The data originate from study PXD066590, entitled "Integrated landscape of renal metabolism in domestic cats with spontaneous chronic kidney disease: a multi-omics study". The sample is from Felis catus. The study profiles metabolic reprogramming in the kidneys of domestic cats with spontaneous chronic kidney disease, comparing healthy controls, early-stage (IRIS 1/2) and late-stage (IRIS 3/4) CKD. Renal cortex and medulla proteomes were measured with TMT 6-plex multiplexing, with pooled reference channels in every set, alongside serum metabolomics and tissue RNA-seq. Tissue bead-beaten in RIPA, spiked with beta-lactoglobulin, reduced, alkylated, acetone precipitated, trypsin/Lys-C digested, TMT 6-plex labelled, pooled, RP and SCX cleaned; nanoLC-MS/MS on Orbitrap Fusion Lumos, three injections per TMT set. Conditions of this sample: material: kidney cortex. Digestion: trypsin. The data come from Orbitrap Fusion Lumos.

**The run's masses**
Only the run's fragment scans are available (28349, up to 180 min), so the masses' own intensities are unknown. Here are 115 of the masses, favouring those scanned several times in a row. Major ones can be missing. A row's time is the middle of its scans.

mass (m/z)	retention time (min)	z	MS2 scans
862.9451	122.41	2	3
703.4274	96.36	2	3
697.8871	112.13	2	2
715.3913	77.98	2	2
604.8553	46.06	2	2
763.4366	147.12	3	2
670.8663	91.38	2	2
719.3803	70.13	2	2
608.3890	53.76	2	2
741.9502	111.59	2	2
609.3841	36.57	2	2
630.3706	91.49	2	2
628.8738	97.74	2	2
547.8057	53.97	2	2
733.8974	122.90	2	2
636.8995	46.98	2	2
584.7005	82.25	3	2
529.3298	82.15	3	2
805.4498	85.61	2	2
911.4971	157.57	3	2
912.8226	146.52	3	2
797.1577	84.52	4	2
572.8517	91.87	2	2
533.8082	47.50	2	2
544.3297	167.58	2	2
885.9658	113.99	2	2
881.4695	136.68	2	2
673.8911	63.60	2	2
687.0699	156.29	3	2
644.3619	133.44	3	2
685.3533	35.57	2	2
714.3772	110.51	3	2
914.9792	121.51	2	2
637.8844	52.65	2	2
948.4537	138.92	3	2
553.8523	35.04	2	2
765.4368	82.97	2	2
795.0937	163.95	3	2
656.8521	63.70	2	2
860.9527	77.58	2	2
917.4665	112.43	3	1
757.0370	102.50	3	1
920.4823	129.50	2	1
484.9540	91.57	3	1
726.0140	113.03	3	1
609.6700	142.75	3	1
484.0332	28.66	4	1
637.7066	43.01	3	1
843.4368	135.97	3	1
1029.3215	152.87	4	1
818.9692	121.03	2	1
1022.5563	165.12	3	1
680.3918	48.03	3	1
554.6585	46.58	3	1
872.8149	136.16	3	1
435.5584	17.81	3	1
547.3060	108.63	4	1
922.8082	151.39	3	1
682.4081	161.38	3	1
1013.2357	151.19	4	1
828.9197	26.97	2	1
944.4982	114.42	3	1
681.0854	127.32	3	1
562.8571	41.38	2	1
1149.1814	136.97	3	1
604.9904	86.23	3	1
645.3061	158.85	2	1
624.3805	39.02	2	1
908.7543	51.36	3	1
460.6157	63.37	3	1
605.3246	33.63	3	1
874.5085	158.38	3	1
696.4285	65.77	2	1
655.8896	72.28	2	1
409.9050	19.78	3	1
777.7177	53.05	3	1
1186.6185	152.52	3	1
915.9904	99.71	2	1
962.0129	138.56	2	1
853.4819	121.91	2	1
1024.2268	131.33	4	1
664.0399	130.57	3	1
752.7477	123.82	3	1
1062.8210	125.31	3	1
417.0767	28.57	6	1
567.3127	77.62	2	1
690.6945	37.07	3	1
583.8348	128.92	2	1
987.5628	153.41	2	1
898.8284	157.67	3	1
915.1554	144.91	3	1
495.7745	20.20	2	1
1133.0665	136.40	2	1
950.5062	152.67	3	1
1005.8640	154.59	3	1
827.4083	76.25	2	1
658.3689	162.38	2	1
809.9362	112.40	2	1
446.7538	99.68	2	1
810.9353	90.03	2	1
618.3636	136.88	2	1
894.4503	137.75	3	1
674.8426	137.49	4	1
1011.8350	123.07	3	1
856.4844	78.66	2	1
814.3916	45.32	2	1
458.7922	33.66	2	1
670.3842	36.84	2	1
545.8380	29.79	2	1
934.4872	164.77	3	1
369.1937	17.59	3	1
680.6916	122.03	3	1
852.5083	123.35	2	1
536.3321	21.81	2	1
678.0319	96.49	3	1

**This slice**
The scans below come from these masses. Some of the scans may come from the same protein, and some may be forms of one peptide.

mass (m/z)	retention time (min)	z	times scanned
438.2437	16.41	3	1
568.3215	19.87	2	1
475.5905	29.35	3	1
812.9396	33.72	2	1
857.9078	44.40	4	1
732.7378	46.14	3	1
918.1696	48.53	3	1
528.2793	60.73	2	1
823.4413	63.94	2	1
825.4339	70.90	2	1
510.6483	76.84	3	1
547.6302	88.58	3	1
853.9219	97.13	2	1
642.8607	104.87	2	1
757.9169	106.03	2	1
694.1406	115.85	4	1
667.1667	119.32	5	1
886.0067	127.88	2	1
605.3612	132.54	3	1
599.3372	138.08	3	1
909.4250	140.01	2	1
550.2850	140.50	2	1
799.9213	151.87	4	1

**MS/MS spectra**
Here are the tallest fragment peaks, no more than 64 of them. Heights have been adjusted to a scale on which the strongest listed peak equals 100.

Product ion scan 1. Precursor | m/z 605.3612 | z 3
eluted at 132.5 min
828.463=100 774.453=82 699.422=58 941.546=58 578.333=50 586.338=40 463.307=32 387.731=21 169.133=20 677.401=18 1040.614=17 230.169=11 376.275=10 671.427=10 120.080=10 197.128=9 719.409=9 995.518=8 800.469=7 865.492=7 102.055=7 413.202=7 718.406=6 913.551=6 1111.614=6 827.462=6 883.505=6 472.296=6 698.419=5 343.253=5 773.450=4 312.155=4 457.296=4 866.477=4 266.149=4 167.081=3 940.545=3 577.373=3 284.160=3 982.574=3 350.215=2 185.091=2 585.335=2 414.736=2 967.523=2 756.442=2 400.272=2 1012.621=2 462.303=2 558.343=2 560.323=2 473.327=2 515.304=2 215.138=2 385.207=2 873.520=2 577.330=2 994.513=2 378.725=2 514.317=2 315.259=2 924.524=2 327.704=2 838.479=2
Peak annotations: 102.06 immonium E, 169.13 int. VP-CO, 197.13 int. VP, 230.17 cleaved tag, 312.16 int. PVD, 315.26 a1, 343.25 b1, 376.28 y1, 378.73 y5-H2O^2+, 387.73 y5^2+, 463.31 y2, 472.30 b2, 558.34 a3, 560.32 y3-H2O, 578.33 y3, 586.34 b3, 671.43 a4, 677.40 y4, 699.42 b4, 756.44 y5-H2O, 774.45 y5, 800.47 a5, 828.46 b5, 873.52 y6, 913.55 a6, 924.52 b6-NH3, 941.55 b6, 1012.62 a7, 1040.61 b7
ID: [+229.1629]-IENLELVPVDSK[+229.1629]
Conf.: 99%

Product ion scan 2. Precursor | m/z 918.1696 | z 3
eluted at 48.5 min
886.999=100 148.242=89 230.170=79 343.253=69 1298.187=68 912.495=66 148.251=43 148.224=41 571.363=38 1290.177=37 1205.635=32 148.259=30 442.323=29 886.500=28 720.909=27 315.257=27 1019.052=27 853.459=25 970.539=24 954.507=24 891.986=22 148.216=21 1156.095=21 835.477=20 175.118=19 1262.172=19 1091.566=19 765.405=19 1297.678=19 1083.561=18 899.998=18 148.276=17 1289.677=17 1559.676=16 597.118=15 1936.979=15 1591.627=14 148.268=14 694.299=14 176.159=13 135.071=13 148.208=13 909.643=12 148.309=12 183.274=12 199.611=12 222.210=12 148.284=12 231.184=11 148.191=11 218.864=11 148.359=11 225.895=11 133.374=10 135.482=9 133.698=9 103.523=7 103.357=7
Peak annotations: 175.12 y1, 230.17 cleaved tag, 315.26 a1, 343.25 b1, 442.32 b2, 571.36 b3, 720.91 y10^2+, 835.48 b11^2+, 853.46 y7, 891.99 y13^2+, 900.00 b12^2+, 912.50 precursor-NH3^3+, 954.51 y8, 970.54 b7, 1019.05 b14^2+, 1083.56 y9, 1091.57 y17^2+, 1156.10 y18^2+, 1205.64 y19^2+
ID: [+229.1629]-LVEVNGENVEK[+229.1629]ETHQQVVSR
Conf.: 99%

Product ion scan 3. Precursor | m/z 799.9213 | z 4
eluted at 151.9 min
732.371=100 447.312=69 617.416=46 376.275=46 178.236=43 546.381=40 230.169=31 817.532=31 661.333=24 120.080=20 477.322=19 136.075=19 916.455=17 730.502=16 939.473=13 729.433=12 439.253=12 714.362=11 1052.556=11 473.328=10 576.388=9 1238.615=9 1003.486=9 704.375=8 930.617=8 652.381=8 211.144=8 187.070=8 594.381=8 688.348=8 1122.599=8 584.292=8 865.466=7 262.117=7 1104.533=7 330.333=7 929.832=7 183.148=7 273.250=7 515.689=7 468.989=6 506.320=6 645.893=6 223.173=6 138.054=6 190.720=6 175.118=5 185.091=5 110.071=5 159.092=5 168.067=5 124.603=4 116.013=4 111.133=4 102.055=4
Peak annotations: 120.08 immonium F, 183.15 int. PI-CO, 185.09 int. PS, 211.14 int. PI, 230.17 cleaved tag, 262.12 int. FN, 376.28 y1, 439.25 int. DPIL, 447.31 y2, 546.38 y3, 617.42 y4, 661.33 b4, 704.38 a5, 714.36 b5-H2O, 730.50 y5, 732.37 b5, 817.53 y6, 916.46 b7, 930.62 y7, 1003.49 b8, 1104.53 b9
ID: [+229.1629]-QDSTAPSSTSSSSDPILDFNISLAVAK[+229.1629]
Conf.: 90%

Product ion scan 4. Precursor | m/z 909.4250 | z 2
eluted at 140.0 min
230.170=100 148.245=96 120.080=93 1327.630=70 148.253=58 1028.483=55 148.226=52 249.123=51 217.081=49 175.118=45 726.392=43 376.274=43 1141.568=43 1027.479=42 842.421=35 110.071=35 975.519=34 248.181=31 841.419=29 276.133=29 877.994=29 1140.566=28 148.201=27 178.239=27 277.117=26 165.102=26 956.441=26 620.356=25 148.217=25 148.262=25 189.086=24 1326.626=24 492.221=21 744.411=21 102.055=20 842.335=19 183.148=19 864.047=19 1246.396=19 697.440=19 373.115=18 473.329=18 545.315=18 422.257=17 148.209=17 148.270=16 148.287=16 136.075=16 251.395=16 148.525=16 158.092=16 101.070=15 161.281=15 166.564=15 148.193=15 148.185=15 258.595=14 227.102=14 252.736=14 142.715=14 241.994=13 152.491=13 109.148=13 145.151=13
Peak annotations: no assignments
ID: not identified

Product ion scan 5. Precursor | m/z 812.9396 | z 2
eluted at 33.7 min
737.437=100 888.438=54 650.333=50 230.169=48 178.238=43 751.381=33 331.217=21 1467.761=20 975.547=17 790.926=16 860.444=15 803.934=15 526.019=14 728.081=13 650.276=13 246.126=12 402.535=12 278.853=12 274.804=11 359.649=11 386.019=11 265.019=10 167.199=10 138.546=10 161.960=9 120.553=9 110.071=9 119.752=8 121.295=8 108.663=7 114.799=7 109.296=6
Peak annotations: 110.07 immonium H, 230.17 cleaved tag, 331.22 b1, 650.33 b4, 737.44 y4, 751.38 b5, 803.93 precursor-H2O^2+, 860.44 a6, 888.44 b6, 975.55 y6
ID: [+229.1629]-TFGDTHPYTK[+229.1629]
Conf.: 90%

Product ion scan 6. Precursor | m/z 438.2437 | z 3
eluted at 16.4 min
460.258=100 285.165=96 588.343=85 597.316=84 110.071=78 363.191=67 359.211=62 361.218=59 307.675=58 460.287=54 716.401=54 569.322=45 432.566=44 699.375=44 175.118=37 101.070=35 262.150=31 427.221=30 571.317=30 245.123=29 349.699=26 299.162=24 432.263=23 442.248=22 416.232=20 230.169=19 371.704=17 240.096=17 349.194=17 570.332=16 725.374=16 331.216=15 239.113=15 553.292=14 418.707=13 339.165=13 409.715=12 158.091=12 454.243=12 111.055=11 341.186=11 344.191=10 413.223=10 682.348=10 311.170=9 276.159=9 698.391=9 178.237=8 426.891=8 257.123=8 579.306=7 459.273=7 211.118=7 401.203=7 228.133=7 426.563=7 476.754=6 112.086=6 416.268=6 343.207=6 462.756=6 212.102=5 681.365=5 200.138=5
Peak annotations: 101.07 immonium Q, 110.07 immonium H, 112.09 immonium R-NH3, 158.09 y1-NH3, 175.12 y1, 200.14 int. QV-CO, 211.12 int. TH-CO, 228.13 int. QV, 230.17 cleaved tag, 239.11 int. TH, 245.12 y2-NH3, 257.12 int. QQ, 262.15 y2, 299.16 b3^2+, 331.22 a1, 343.21 y3-H2O, 344.19 y3-NH3, 349.70 y6-H2O^2+, 359.21 b1, 361.22 y3, 363.19 b4^2+, 418.71 b5-NH3^2+, 427.22 b5^2+, 432.26 a2, 432.57 precursor-NH3^3+, 442.25 b2-H2O, 460.26 b2, 460.29 y4, 476.75 b6^2+, 569.32 a3, 570.33 y5-H2O, 571.32 y5-NH3, 579.31 b3-H2O, 588.34 y5, 597.32 b3, 698.39 y6-H2O, 699.38 y6-NH3, 716.40 y6, 725.37 b4
ID: [+229.1629]-ETHQQVVSR
Conf.: 99%

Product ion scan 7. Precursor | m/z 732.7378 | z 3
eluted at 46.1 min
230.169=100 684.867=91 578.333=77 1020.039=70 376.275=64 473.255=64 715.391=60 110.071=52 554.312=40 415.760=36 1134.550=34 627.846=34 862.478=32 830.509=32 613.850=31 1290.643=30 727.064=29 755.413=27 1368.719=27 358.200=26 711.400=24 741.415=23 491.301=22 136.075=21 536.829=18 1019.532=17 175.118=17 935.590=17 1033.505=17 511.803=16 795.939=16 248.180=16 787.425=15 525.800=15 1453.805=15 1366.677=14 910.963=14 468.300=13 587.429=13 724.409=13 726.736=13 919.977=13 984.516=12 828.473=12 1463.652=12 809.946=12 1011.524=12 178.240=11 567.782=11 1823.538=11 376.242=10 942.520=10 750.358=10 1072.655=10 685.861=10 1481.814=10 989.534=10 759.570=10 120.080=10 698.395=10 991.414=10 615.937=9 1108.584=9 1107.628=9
Peak annotations: 110.07 immonium H, 120.08 immonium F, 136.08 immonium Y, 230.17 cleaved tag, 358.20 y4^2+, 376.28 y1, 415.76 b4^2+, 491.30 y2, 525.80 b6^2+, 554.31 b7^2+, 578.33 y3, 587.43 b1, 627.85 b8^2+, 684.87 b9^2+, 715.39 y4, 726.74 precursor-H2O^3+, 727.06 precursor-NH3^3+, 741.42 b10^2+, 809.95 b11^2+, 828.47 y5, 830.51 b4, 910.96 b13^2+, 942.52 y6, 1107.63 b7, 1366.68 y10, 1368.72 b9, 1481.81 b10
ID: [+229.1629]-K[+229.1629]GAN[+0.9840]GYGFNLHSDK[+229.1629]
Conf.: 98%

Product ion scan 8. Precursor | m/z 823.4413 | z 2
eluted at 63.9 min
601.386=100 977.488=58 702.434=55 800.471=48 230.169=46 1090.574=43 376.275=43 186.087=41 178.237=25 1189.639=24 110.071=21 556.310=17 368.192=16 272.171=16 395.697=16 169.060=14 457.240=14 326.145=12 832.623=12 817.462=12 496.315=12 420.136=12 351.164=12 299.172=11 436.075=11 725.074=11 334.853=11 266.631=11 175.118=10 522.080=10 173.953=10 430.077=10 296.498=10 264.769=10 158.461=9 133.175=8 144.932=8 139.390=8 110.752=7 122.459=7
Peak annotations: 169.06 b2-NH3, 186.09 b2, 230.17 cleaved tag, 299.17 b3, 368.19 b4-H2O, 376.28 y1, 457.24 b5, 556.31 b6, 601.39 y3, 702.43 y4, 817.46 y5, 977.49 y6, 1090.57 y7, 1189.64 y8
ID: ANISAVIC[+57.0215]DTPQK[+229.1629]
Conf.: 99%

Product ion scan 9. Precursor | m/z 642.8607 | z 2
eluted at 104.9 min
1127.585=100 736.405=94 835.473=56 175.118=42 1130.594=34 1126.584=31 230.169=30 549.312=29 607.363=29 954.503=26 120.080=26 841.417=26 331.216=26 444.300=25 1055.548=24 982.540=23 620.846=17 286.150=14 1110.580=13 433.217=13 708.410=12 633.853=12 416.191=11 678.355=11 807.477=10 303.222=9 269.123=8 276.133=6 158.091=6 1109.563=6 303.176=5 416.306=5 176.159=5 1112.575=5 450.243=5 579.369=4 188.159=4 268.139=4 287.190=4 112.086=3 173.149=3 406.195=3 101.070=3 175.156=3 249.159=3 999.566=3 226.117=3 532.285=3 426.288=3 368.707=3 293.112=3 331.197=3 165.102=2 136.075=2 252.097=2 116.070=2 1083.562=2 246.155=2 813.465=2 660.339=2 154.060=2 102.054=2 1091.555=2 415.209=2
Peak annotations: 101.07 immonium Q, 102.05 immonium E, 112.09 immonium R-NH3, 120.08 immonium F, 136.08 immonium Y, 158.09 y1-NH3, 175.12 y1, 230.17 cleaved tag, 276.13 int. FQ, 286.15 y2-NH3, 293.11 int. YE, 303.18 y2, 303.22 a1, 331.22 b1, 406.20 int. LYE, 416.31 a2, 426.29 b2-H2O, 433.22 y3-NH3, 444.30 b2, 450.24 y3, 532.29 y4-NH3, 549.31 y4, 579.37 a3, 607.36 b3, 633.85 precursor-H2O^2+, 660.34 y5-H2O, 678.36 y5, 708.41 a4, 736.41 b4, 807.48 a5, 835.47 b5, 841.42 y6, 954.50 y7, 982.54 b6
ID: [+229.1629]-TLYEVFQR
Conf.: 99%

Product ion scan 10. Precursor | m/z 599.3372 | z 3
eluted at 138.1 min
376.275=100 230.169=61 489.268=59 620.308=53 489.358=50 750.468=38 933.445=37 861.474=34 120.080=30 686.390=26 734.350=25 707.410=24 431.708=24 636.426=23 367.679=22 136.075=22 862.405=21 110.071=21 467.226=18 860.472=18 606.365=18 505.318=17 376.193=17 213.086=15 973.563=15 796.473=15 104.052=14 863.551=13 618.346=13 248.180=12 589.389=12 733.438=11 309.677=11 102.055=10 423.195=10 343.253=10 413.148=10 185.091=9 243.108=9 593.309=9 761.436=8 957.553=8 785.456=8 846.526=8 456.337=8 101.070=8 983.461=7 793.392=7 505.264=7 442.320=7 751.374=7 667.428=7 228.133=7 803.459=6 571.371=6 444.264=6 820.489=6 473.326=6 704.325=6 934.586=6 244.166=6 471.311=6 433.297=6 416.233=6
Peak annotations: 101.07 immonium Q, 104.05 immonium M, 120.08 immonium F, 228.13 int. LN, 230.17 cleaved tag, 243.11 int. NQ, 376.28 y1, 489.27 b3, 489.36 y2, 620.31 b4, 636.43 y3, 733.44 y4-NH3, 734.35 b5, 750.47 y4, 846.53 y5-NH3, 862.41 b6, 863.55 y5, 933.45 b7, 934.59 y6
ID: [+229.1629]-MGAMNQALNFIK[+229.1629]
Conf.: 99%
Likely also present: [+229.1629]-M[+15.9949]QLLEIITTEK[+229.1629] (3+), giving 505.26 b2, 505.32 y2, 606.37 y3, 618.35 b3, 707.41 y4, 820.49 y5, 860.47 b5

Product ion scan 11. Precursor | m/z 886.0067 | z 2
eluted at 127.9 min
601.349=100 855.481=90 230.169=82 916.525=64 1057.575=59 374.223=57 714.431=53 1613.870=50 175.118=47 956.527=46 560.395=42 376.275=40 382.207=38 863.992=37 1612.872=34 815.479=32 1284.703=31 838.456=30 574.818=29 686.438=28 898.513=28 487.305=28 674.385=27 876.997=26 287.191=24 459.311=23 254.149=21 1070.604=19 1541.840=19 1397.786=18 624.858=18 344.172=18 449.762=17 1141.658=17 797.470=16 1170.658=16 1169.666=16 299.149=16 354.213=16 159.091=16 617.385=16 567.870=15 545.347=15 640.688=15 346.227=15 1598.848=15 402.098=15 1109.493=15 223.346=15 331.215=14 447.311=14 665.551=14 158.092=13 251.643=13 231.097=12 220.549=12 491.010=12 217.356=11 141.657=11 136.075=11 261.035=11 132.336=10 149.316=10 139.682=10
Peak annotations: 158.09 y1-NH3, 159.09 immonium W, 175.12 y1, 230.17 cleaved tag, 254.15 int. PGV, 287.19 b1, 344.17 y2-NH3, 346.23 a2, 374.22 b2, 382.21 int. PGVQ, 459.31 a3, 487.31 b3, 601.35 b4, 686.44 a5, 714.43 b5, 797.47 b6-H2O, 815.48 b6, 838.46 y7-NH3, 855.48 y7, 877.00 precursor-H2O^2+, 898.51 b7-H2O, 916.53 b7, 956.53 y8, 1057.58 y9, 1070.60 b9, 1169.67 b10, 1170.66 y10, 1284.70 y11, 1397.79 y12
ID: [+229.1629]-GSLNITTPGVQIWR
Conf.: 99%

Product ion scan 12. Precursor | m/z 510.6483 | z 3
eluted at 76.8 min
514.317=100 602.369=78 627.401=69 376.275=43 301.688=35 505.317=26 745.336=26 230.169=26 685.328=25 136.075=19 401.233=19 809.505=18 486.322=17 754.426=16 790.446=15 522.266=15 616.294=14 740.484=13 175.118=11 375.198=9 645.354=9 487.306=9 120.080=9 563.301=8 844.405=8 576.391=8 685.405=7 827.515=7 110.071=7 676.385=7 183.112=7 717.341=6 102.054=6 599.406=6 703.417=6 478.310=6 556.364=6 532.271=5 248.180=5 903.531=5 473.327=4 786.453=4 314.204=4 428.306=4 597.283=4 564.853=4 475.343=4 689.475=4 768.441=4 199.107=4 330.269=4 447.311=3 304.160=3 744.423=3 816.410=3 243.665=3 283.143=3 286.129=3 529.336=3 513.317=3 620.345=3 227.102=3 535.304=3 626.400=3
Peak annotations: 102.05 immonium E, 199.11 int. TP, 227.10 int. PE, 230.17 cleaved tag, 301.69 y3^2+, 314.20 int. IIS, 376.28 y1, 401.23 b2, 486.32 a3, 487.31 y2-H2O, 505.32 y2, 514.32 b3, 599.41 a4, 602.37 y3, 627.40 b4, 685.41 y4-H2O, 703.42 y4, 740.48 b5, 790.45 y5, 809.51 b6-H2O, 827.52 b6, 903.53 y6
ID: [+229.1629]-GNIIISTPEK[+229.1629]
Conf.: 99%

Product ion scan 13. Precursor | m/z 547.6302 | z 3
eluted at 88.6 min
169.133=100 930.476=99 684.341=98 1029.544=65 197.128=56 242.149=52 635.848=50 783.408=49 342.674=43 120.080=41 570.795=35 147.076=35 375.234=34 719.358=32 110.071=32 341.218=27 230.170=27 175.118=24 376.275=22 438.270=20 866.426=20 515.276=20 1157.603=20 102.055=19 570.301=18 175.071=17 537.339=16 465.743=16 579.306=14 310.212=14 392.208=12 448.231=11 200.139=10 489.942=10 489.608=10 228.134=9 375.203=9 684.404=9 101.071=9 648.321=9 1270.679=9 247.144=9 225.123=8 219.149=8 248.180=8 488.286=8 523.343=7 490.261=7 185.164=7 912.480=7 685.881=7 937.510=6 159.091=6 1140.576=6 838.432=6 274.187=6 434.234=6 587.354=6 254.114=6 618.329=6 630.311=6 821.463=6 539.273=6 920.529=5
Peak annotations: 101.07 immonium Q, 110.07 immonium H, 120.08 immonium F, 147.08 a2, 169.13 int. PV-CO, 175.07 b2, 175.12 y1, 197.13 int. PV, 200.14 int. QV-CO, 219.15 int. VF-CO, 228.13 int. QV, 242.15 int. LQ, 247.14 int. VF, 254.11 b3-H2O, 310.21 int. PVL, 341.22 int. VLQ, 342.67 y6^2+, 375.20 int. QVF, 375.23 y3, 392.21 y7^2+, 438.27 int. PVLQ, 465.74 y8^2+, 488.29 int. LQVF, 489.61 y13^3+, 489.94 y13^3+ M+1, 490.26 y4, 515.28 y9^2+, 537.34 int. PVLQV, 570.30 y10-H2O^2+, 570.80 y10-NH3^2+, 579.31 y10^2+, 635.85 y11^2+, 684.34 y6, 684.40 int. PVLQVF, 783.41 y7, 930.48 y8, 1029.54 y9, 1140.58 y10-NH3, 1157.60 y10, 1270.68 y11
ID: SSPVLQVFVHGDSLR
Conf.: 99%

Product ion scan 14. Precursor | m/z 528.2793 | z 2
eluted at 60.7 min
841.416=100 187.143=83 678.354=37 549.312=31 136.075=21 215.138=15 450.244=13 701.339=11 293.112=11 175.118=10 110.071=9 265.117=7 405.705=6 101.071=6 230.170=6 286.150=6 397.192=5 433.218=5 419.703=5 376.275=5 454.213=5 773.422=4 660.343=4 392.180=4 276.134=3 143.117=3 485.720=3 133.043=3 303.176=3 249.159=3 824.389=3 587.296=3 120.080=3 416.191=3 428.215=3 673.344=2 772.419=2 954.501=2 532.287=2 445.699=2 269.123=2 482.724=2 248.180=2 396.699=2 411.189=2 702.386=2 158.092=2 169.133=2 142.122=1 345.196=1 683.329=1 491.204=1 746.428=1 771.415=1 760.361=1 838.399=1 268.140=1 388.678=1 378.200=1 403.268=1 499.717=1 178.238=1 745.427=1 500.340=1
Compared with scan 9, this peptide measures about 229.16 Da lighter. The peaks in common include scan 9's y1, y2, y3, y4, y5, y6 and y7. Shifted by that mass: scan 9's b2 to 215.14, b3 to 378.20.
Peak annotations: 101.07 immonium Q, 120.08 immonium F, 136.08 immonium Y, 158.09 y1-NH3, 175.12 y1, 187.14 a2, 215.14 b2, 265.12 int. YE-CO, 276.13 int. FQ, 286.15 y2-NH3, 293.11 int. YE, 303.18 y2, 378.20 b3, 392.18 int. YEV, 433.22 y3-NH3, 450.24 y3, 532.29 y4-NH3, 549.31 y4, 660.34 y5-H2O, 678.35 y5, 824.39 y6-NH3, 841.42 y6, 954.50 y7
ID: TLYEVFQR
Conf.: 99%

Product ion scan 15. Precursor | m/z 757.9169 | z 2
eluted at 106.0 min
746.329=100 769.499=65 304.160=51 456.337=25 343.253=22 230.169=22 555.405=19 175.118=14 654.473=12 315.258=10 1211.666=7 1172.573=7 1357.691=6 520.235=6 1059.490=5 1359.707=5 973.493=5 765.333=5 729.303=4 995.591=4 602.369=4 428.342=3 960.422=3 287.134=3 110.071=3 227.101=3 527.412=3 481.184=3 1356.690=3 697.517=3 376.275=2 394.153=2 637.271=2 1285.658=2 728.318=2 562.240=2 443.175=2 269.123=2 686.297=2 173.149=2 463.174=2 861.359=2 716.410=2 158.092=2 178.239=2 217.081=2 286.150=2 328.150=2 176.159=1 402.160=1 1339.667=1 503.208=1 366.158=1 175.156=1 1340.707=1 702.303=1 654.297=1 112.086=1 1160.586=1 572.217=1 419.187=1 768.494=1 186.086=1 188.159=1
Peak annotations: 112.09 immonium R-NH3, 158.09 y1-NH3, 175.12 y1, 217.08 int. TD, 227.10 int. PE, 230.17 cleaved tag, 286.15 y2-H2O, 287.13 y2-NH3, 304.16 y2, 315.26 a1, 328.15 int. PET, 343.25 b1, 402.16 y3-NH3, 419.19 y3, 428.34 a2, 443.18 int. DPET, 456.34 b2, 503.21 y4-NH3, 520.24 y4, 527.41 a3, 555.41 b3, 572.22 int. PETDE, 654.47 b4, 728.32 y6-H2O, 729.30 y6-NH3, 746.33 y6, 769.50 b5, 861.36 y7, 960.42 y8, 995.59 b7, 1059.49 y9, 1172.57 y10, 1211.67 b9, 1340.71 b10
ID: [+229.1629]-LLVVDPETDER
Conf.: 99%

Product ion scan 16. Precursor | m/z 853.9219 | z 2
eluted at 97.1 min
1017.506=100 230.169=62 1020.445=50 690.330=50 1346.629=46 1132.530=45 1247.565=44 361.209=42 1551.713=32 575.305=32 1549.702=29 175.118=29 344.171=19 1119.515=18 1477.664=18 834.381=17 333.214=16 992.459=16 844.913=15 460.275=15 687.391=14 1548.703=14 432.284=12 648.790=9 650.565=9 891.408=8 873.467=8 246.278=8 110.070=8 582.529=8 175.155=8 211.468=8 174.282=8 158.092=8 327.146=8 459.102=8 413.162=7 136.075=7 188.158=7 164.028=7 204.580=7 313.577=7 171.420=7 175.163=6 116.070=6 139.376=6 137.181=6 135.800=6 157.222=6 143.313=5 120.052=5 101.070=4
Peak annotations: 101.07 immonium Q, 158.09 y1-NH3, 175.12 y1, 230.17 cleaved tag, 333.21 a1, 344.17 y2-NH3, 361.21 b1, 432.28 a2, 460.28 b2, 575.31 b3, 687.39 y5, 690.33 b4, 834.38 b6, 844.91 precursor-H2O^2+, 891.41 b7, 1017.51 y9, 1020.45 b8, 1119.52 b9, 1132.53 y10, 1247.57 b10, 1346.63 b11
ID: [+229.1629]-MVDDGSGEVQVWR
Conf.: 99%

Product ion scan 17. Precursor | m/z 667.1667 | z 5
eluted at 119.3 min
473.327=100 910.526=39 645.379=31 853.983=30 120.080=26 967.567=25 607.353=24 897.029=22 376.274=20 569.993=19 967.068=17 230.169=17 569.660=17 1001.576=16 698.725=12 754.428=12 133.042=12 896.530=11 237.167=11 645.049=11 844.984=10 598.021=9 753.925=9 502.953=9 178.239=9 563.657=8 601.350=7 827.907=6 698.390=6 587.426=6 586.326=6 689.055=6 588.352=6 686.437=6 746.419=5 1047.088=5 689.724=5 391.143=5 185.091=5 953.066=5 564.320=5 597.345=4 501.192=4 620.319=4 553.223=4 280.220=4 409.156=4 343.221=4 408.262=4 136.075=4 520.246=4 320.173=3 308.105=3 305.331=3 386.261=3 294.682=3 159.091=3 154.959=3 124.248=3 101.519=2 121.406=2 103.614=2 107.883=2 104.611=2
Peak annotations: 120.08 immonium F, 133.04 immonium C(cam), 230.17 cleaved tag, 237.17 y2^2+, 294.68 y3^2+, 308.11 int. C[+57.0215]F, 376.27 y1, 408.26 b3^2+, 473.33 y2, 502.95 b9^3+, 569.66 b11^3+, 569.99 b11^3+ M+1, 587.43 b1, 588.35 y3, 607.35 b12^3+, 620.32 y10^2+, 645.05 b13^3+, 645.38 y4, 698.39 b14^3+, 698.73 b14^3+ M+1, 746.42 y5, 753.93 b9^2+, 754.43 b9^2+ M+1, 844.98 b11-H2O^2+, 853.98 b11^2+, 910.53 b12^2+, 967.07 b13^2+, 967.57 b13^2+ M+1, 1047.09 b14^2+
ID: [+229.1629]-K[+229.1629]PMPPRPEDLSIIC[+57.0215]FTSGTTGDPK[+229.1629]
Conf.: 99%

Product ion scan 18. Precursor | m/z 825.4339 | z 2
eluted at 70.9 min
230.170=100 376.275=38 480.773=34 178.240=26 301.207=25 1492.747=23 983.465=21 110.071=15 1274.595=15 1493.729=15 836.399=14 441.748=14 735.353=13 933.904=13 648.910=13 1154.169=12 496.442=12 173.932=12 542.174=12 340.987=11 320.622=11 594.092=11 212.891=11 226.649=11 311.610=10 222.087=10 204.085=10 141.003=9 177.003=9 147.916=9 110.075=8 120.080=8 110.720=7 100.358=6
Peak annotations: 120.08 immonium F, 230.17 cleaved tag, 301.21 b1, 376.28 y1, 735.35 b5, 836.40 b6, 983.47 b7, 1274.60 b9
ID: [+229.1629]-ASSEMTFYQK[+229.1629]
Conf.: 99%

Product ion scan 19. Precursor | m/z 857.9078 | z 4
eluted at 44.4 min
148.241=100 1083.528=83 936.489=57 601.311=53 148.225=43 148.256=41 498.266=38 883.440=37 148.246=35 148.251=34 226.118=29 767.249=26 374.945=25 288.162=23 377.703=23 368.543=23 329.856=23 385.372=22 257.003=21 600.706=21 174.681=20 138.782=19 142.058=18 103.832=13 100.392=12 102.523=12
Peak annotations: 498.27 y4, 601.31 b4, 883.44 b7, 936.49 y9, 1083.53 b9
ID: [+229.1629]-AQDGPGQAEPPAATEAQGAGSENEPQAAAPEPR
Conf.: 60%

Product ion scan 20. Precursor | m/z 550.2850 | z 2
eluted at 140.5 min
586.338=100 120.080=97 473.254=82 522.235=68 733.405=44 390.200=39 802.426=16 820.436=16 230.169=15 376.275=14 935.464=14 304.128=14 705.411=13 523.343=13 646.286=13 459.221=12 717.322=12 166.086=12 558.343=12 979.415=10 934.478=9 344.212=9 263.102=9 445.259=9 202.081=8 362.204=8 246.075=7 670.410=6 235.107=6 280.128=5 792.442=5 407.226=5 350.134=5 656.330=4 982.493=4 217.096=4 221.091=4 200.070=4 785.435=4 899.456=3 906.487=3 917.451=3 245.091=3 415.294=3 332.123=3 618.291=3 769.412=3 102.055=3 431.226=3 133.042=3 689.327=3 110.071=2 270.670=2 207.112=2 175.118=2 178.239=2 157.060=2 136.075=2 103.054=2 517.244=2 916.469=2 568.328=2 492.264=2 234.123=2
Peak annotations: 102.06 immonium E, 120.08 immonium F, 166.09 y1, 202.08 int. SN, 207.11 int. FS-CO, 217.10 int. FS-H2O, 230.17 cleaved tag, 235.11 int. FS, 263.10 y2-NH3, 280.13 y2, 344.21 b1, 350.13 y3-NH3, 390.20 int. ELF, 445.26 a2, 473.25 b2, 558.34 a3, 568.33 b3-H2O, 586.34 b3, 705.41 a4, 733.41 b4, 792.44 a5, 802.43 b5-H2O, 820.44 b5, 906.49 a6, 916.47 b6-H2O, 917.45 b6-NH3, 934.48 b6
ID: [+229.1629]-NELFSNF
Conf.: 99%

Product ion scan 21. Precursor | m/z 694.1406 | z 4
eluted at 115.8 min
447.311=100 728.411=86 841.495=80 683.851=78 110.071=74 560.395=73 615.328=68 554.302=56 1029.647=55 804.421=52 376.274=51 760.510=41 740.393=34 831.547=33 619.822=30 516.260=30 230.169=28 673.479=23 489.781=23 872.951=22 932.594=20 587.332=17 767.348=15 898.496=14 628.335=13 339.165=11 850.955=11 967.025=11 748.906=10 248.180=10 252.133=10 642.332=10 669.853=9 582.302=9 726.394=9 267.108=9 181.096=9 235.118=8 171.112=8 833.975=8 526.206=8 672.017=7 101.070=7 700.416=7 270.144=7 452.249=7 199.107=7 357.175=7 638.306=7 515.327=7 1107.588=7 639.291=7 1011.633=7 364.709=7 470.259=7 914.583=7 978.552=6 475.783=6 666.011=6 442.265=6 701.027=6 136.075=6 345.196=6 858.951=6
Peak annotations: 101.07 immonium Q, 110.07 immonium H, 171.11 int. PT-CO, 181.10 int. PT-H2O, 199.11 int. PT, 230.17 cleaved tag, 235.12 int. HP, 252.13 int. PTA-H2O, 267.11 int. HE, 270.14 int. PTA, 345.20 b1, 357.18 int. PTAS, 376.27 y1, 447.31 y2, 470.26 int. PTASL, 489.78 b7^2+, 515.33 y8^2+, 516.26 b3, 526.21 int. HEMQ, 554.30 b8^2+, 560.40 y3, 582.30 b13^3+, 587.33 a4, 615.33 b4, 619.82 b9^2+, 672.02 b16^3+, 673.48 y4, 683.85 b10^2+, 700.42 a5, 701.03 b17^3+, 728.41 b5, 740.39 b11^2+, 760.51 y5, 804.42 b12^2+, 831.55 y6, 833.98 y13^2+, 841.50 b6, 872.95 b13^2+, 898.50 y14^2+, 914.58 y7-H2O, 932.59 y7, 967.03 y15^2+, 978.55 b7, 1011.63 y8-H2O, 1029.65 y8, 1107.59 b8
ID: [+229.1629]-DGNVLLHEMQIQHPTASLIAK[+229.1629]
Conf.: 99%

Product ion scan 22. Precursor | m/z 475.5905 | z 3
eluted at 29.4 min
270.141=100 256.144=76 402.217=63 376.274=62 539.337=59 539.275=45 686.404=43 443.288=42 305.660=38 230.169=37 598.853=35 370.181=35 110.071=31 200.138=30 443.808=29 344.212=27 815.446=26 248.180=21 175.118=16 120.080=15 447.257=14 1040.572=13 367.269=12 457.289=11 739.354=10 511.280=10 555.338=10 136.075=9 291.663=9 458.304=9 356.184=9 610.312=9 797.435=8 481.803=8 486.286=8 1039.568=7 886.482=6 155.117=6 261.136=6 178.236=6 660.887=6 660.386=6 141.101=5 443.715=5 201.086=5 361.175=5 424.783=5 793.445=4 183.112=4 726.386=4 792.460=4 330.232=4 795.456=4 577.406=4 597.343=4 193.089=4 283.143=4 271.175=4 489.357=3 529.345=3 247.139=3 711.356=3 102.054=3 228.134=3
Peak annotations: 102.05 immonium E, 110.07 immonium H, 120.08 immonium F, 136.08 immonium Y, 201.09 int. AE, 230.17 cleaved tag, 261.14 b3-H2O^2+, 270.14 b3^2+, 305.66 b4^2+, 361.18 b5-H2O^2+, 370.18 b5^2+, 376.27 y1, 402.22 b2, 443.72 b6^2+, 511.28 a3, 539.28 b3, 539.34 y2, 610.31 b4, 686.40 y3, 711.36 a5, 739.35 b5, 797.44 y4-H2O, 815.45 y4, 886.48 y5
ID: [+229.1629]-GDHAEFYK[+229.1629]
Conf.: 99%

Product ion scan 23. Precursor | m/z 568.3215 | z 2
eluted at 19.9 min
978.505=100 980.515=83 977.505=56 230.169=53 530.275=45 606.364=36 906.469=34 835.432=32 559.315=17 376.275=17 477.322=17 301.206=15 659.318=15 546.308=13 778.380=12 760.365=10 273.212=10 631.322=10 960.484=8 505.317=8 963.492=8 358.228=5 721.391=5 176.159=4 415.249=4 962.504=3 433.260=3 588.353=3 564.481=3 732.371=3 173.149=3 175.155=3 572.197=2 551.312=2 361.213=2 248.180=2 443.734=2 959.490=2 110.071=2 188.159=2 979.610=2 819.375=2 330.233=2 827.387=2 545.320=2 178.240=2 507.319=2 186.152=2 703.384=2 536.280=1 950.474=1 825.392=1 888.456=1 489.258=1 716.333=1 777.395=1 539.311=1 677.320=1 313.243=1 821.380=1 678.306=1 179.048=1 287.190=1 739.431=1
Peak annotations: 230.17 cleaved tag, 273.21 a1, 301.21 b1, 330.23 a2, 358.23 b2, 376.28 y1, 415.25 b3, 477.32 y2, 530.28 b4, 559.32 precursor-H2O^2+, 588.35 y3-H2O, 606.36 y3, 631.32 a5, 659.32 b5, 703.38 y4-H2O, 721.39 y4, 732.37 a6, 760.37 b6, 835.43 y6
ID: [+229.1629]-AGGDETK[+229.1629]
Conf.: 99%

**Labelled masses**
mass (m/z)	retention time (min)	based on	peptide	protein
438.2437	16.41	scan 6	[+229.1629]-ETHQQVVSR	SLC9A3R1
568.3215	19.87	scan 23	[+229.1629]-AGGDETK[+229.1629]	SLC9A3R1
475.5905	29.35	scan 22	[+229.1629]-GDHAEFYK[+229.1629]	OXA1L
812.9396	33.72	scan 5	[+229.1629]-TFGDTHPYTK[+229.1629]	LTA4H
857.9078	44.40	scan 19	[+229.1629]-AQDGPGQAEPPAATEAQGAGSENEPQAAAPEPR (uncertain)	SLC9A3R1, if the peptide is right
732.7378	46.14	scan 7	[+229.1629]-K[+229.1629]GAN[+0.9840]GYGFNLHSDK[+229.1629]	SLC9A3R1
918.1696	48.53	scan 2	[+229.1629]-LVEVNGENVEK[+229.1629]ETHQQVVSR	SLC9A3R1
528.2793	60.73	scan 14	TLYEVFQR	ACSL5
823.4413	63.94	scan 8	ANISAVIC[+57.0215]DTPQK[+229.1629]	ACSL5
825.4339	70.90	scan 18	[+229.1629]-ASSEMTFYQK[+229.1629]	OXA1L
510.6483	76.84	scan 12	[+229.1629]-GNIIISTPEK[+229.1629]	SNRNP200
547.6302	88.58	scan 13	SSPVLQVFVHGDSLR	ACSL5
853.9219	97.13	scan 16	[+229.1629]-MVDDGSGEVQVWR	VIL1
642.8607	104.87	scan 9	[+229.1629]-TLYEVFQR	ACSL5
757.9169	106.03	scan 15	[+229.1629]-LLVVDPETDER	SLC9A3R1
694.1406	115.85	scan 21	[+229.1629]-DGNVLLHEMQIQHPTASLIAK[+229.1629]	CCT6A
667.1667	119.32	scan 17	[+229.1629]-K[+229.1629]PMPPRPEDLSIIC[+57.0215]FTSGTTGDPK[+229.1629]	ACSL5
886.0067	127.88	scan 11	[+229.1629]-GSLNITTPGVQIWR	VIL1
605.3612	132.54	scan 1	[+229.1629]-IENLELVPVDSK[+229.1629]	VIL1
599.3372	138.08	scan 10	[+229.1629]-MGAMNQALNFIK[+229.1629]	VIL1
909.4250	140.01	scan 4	no label	-
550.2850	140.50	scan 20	[+229.1629]-NELFSNF	SLC9A3R1
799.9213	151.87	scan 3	[+229.1629]-QDSTAPSSTSSSSDPILDFNISLAVAK[+229.1629]	SLC9A3R1

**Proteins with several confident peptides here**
- Scans 1, 10, 11 and 16: 4 peptides of Villin-1 (VIL1, A0ABI7YPH3). These scans cover residues 10-23, 309-320 and 392-416 of its 827 residues.
- Scans 2, 3, 6, 7, 15, 20 and 23: 7 peptides of Na(+)/H(+) exchange regulatory cofactor NHE-RF (SLC9A3R1, A0ABI8AF27). These scans cover residues 59-78, 88-98, 166-179, 228-234, 313-339 and 360-366 of its 366 residues. Scan 19 may belong here too.
- Scans 8, 9, 13, 14 and 17: 4 peptides of Long-chain-fatty-acid--CoA ligase (ACSL5, A0ABI7W132). These scans cover residues 129-136, 231-243, 299-322 and 618-632 of its 736 residues.
- Scans 18 and 22: 2 peptides of Membrane insertase YidC/Oxa/ALB C-terminal domain-containing protein (OXA1L, A0ABI7XJ16). These scans cover residues 190-207 of its 436 residues.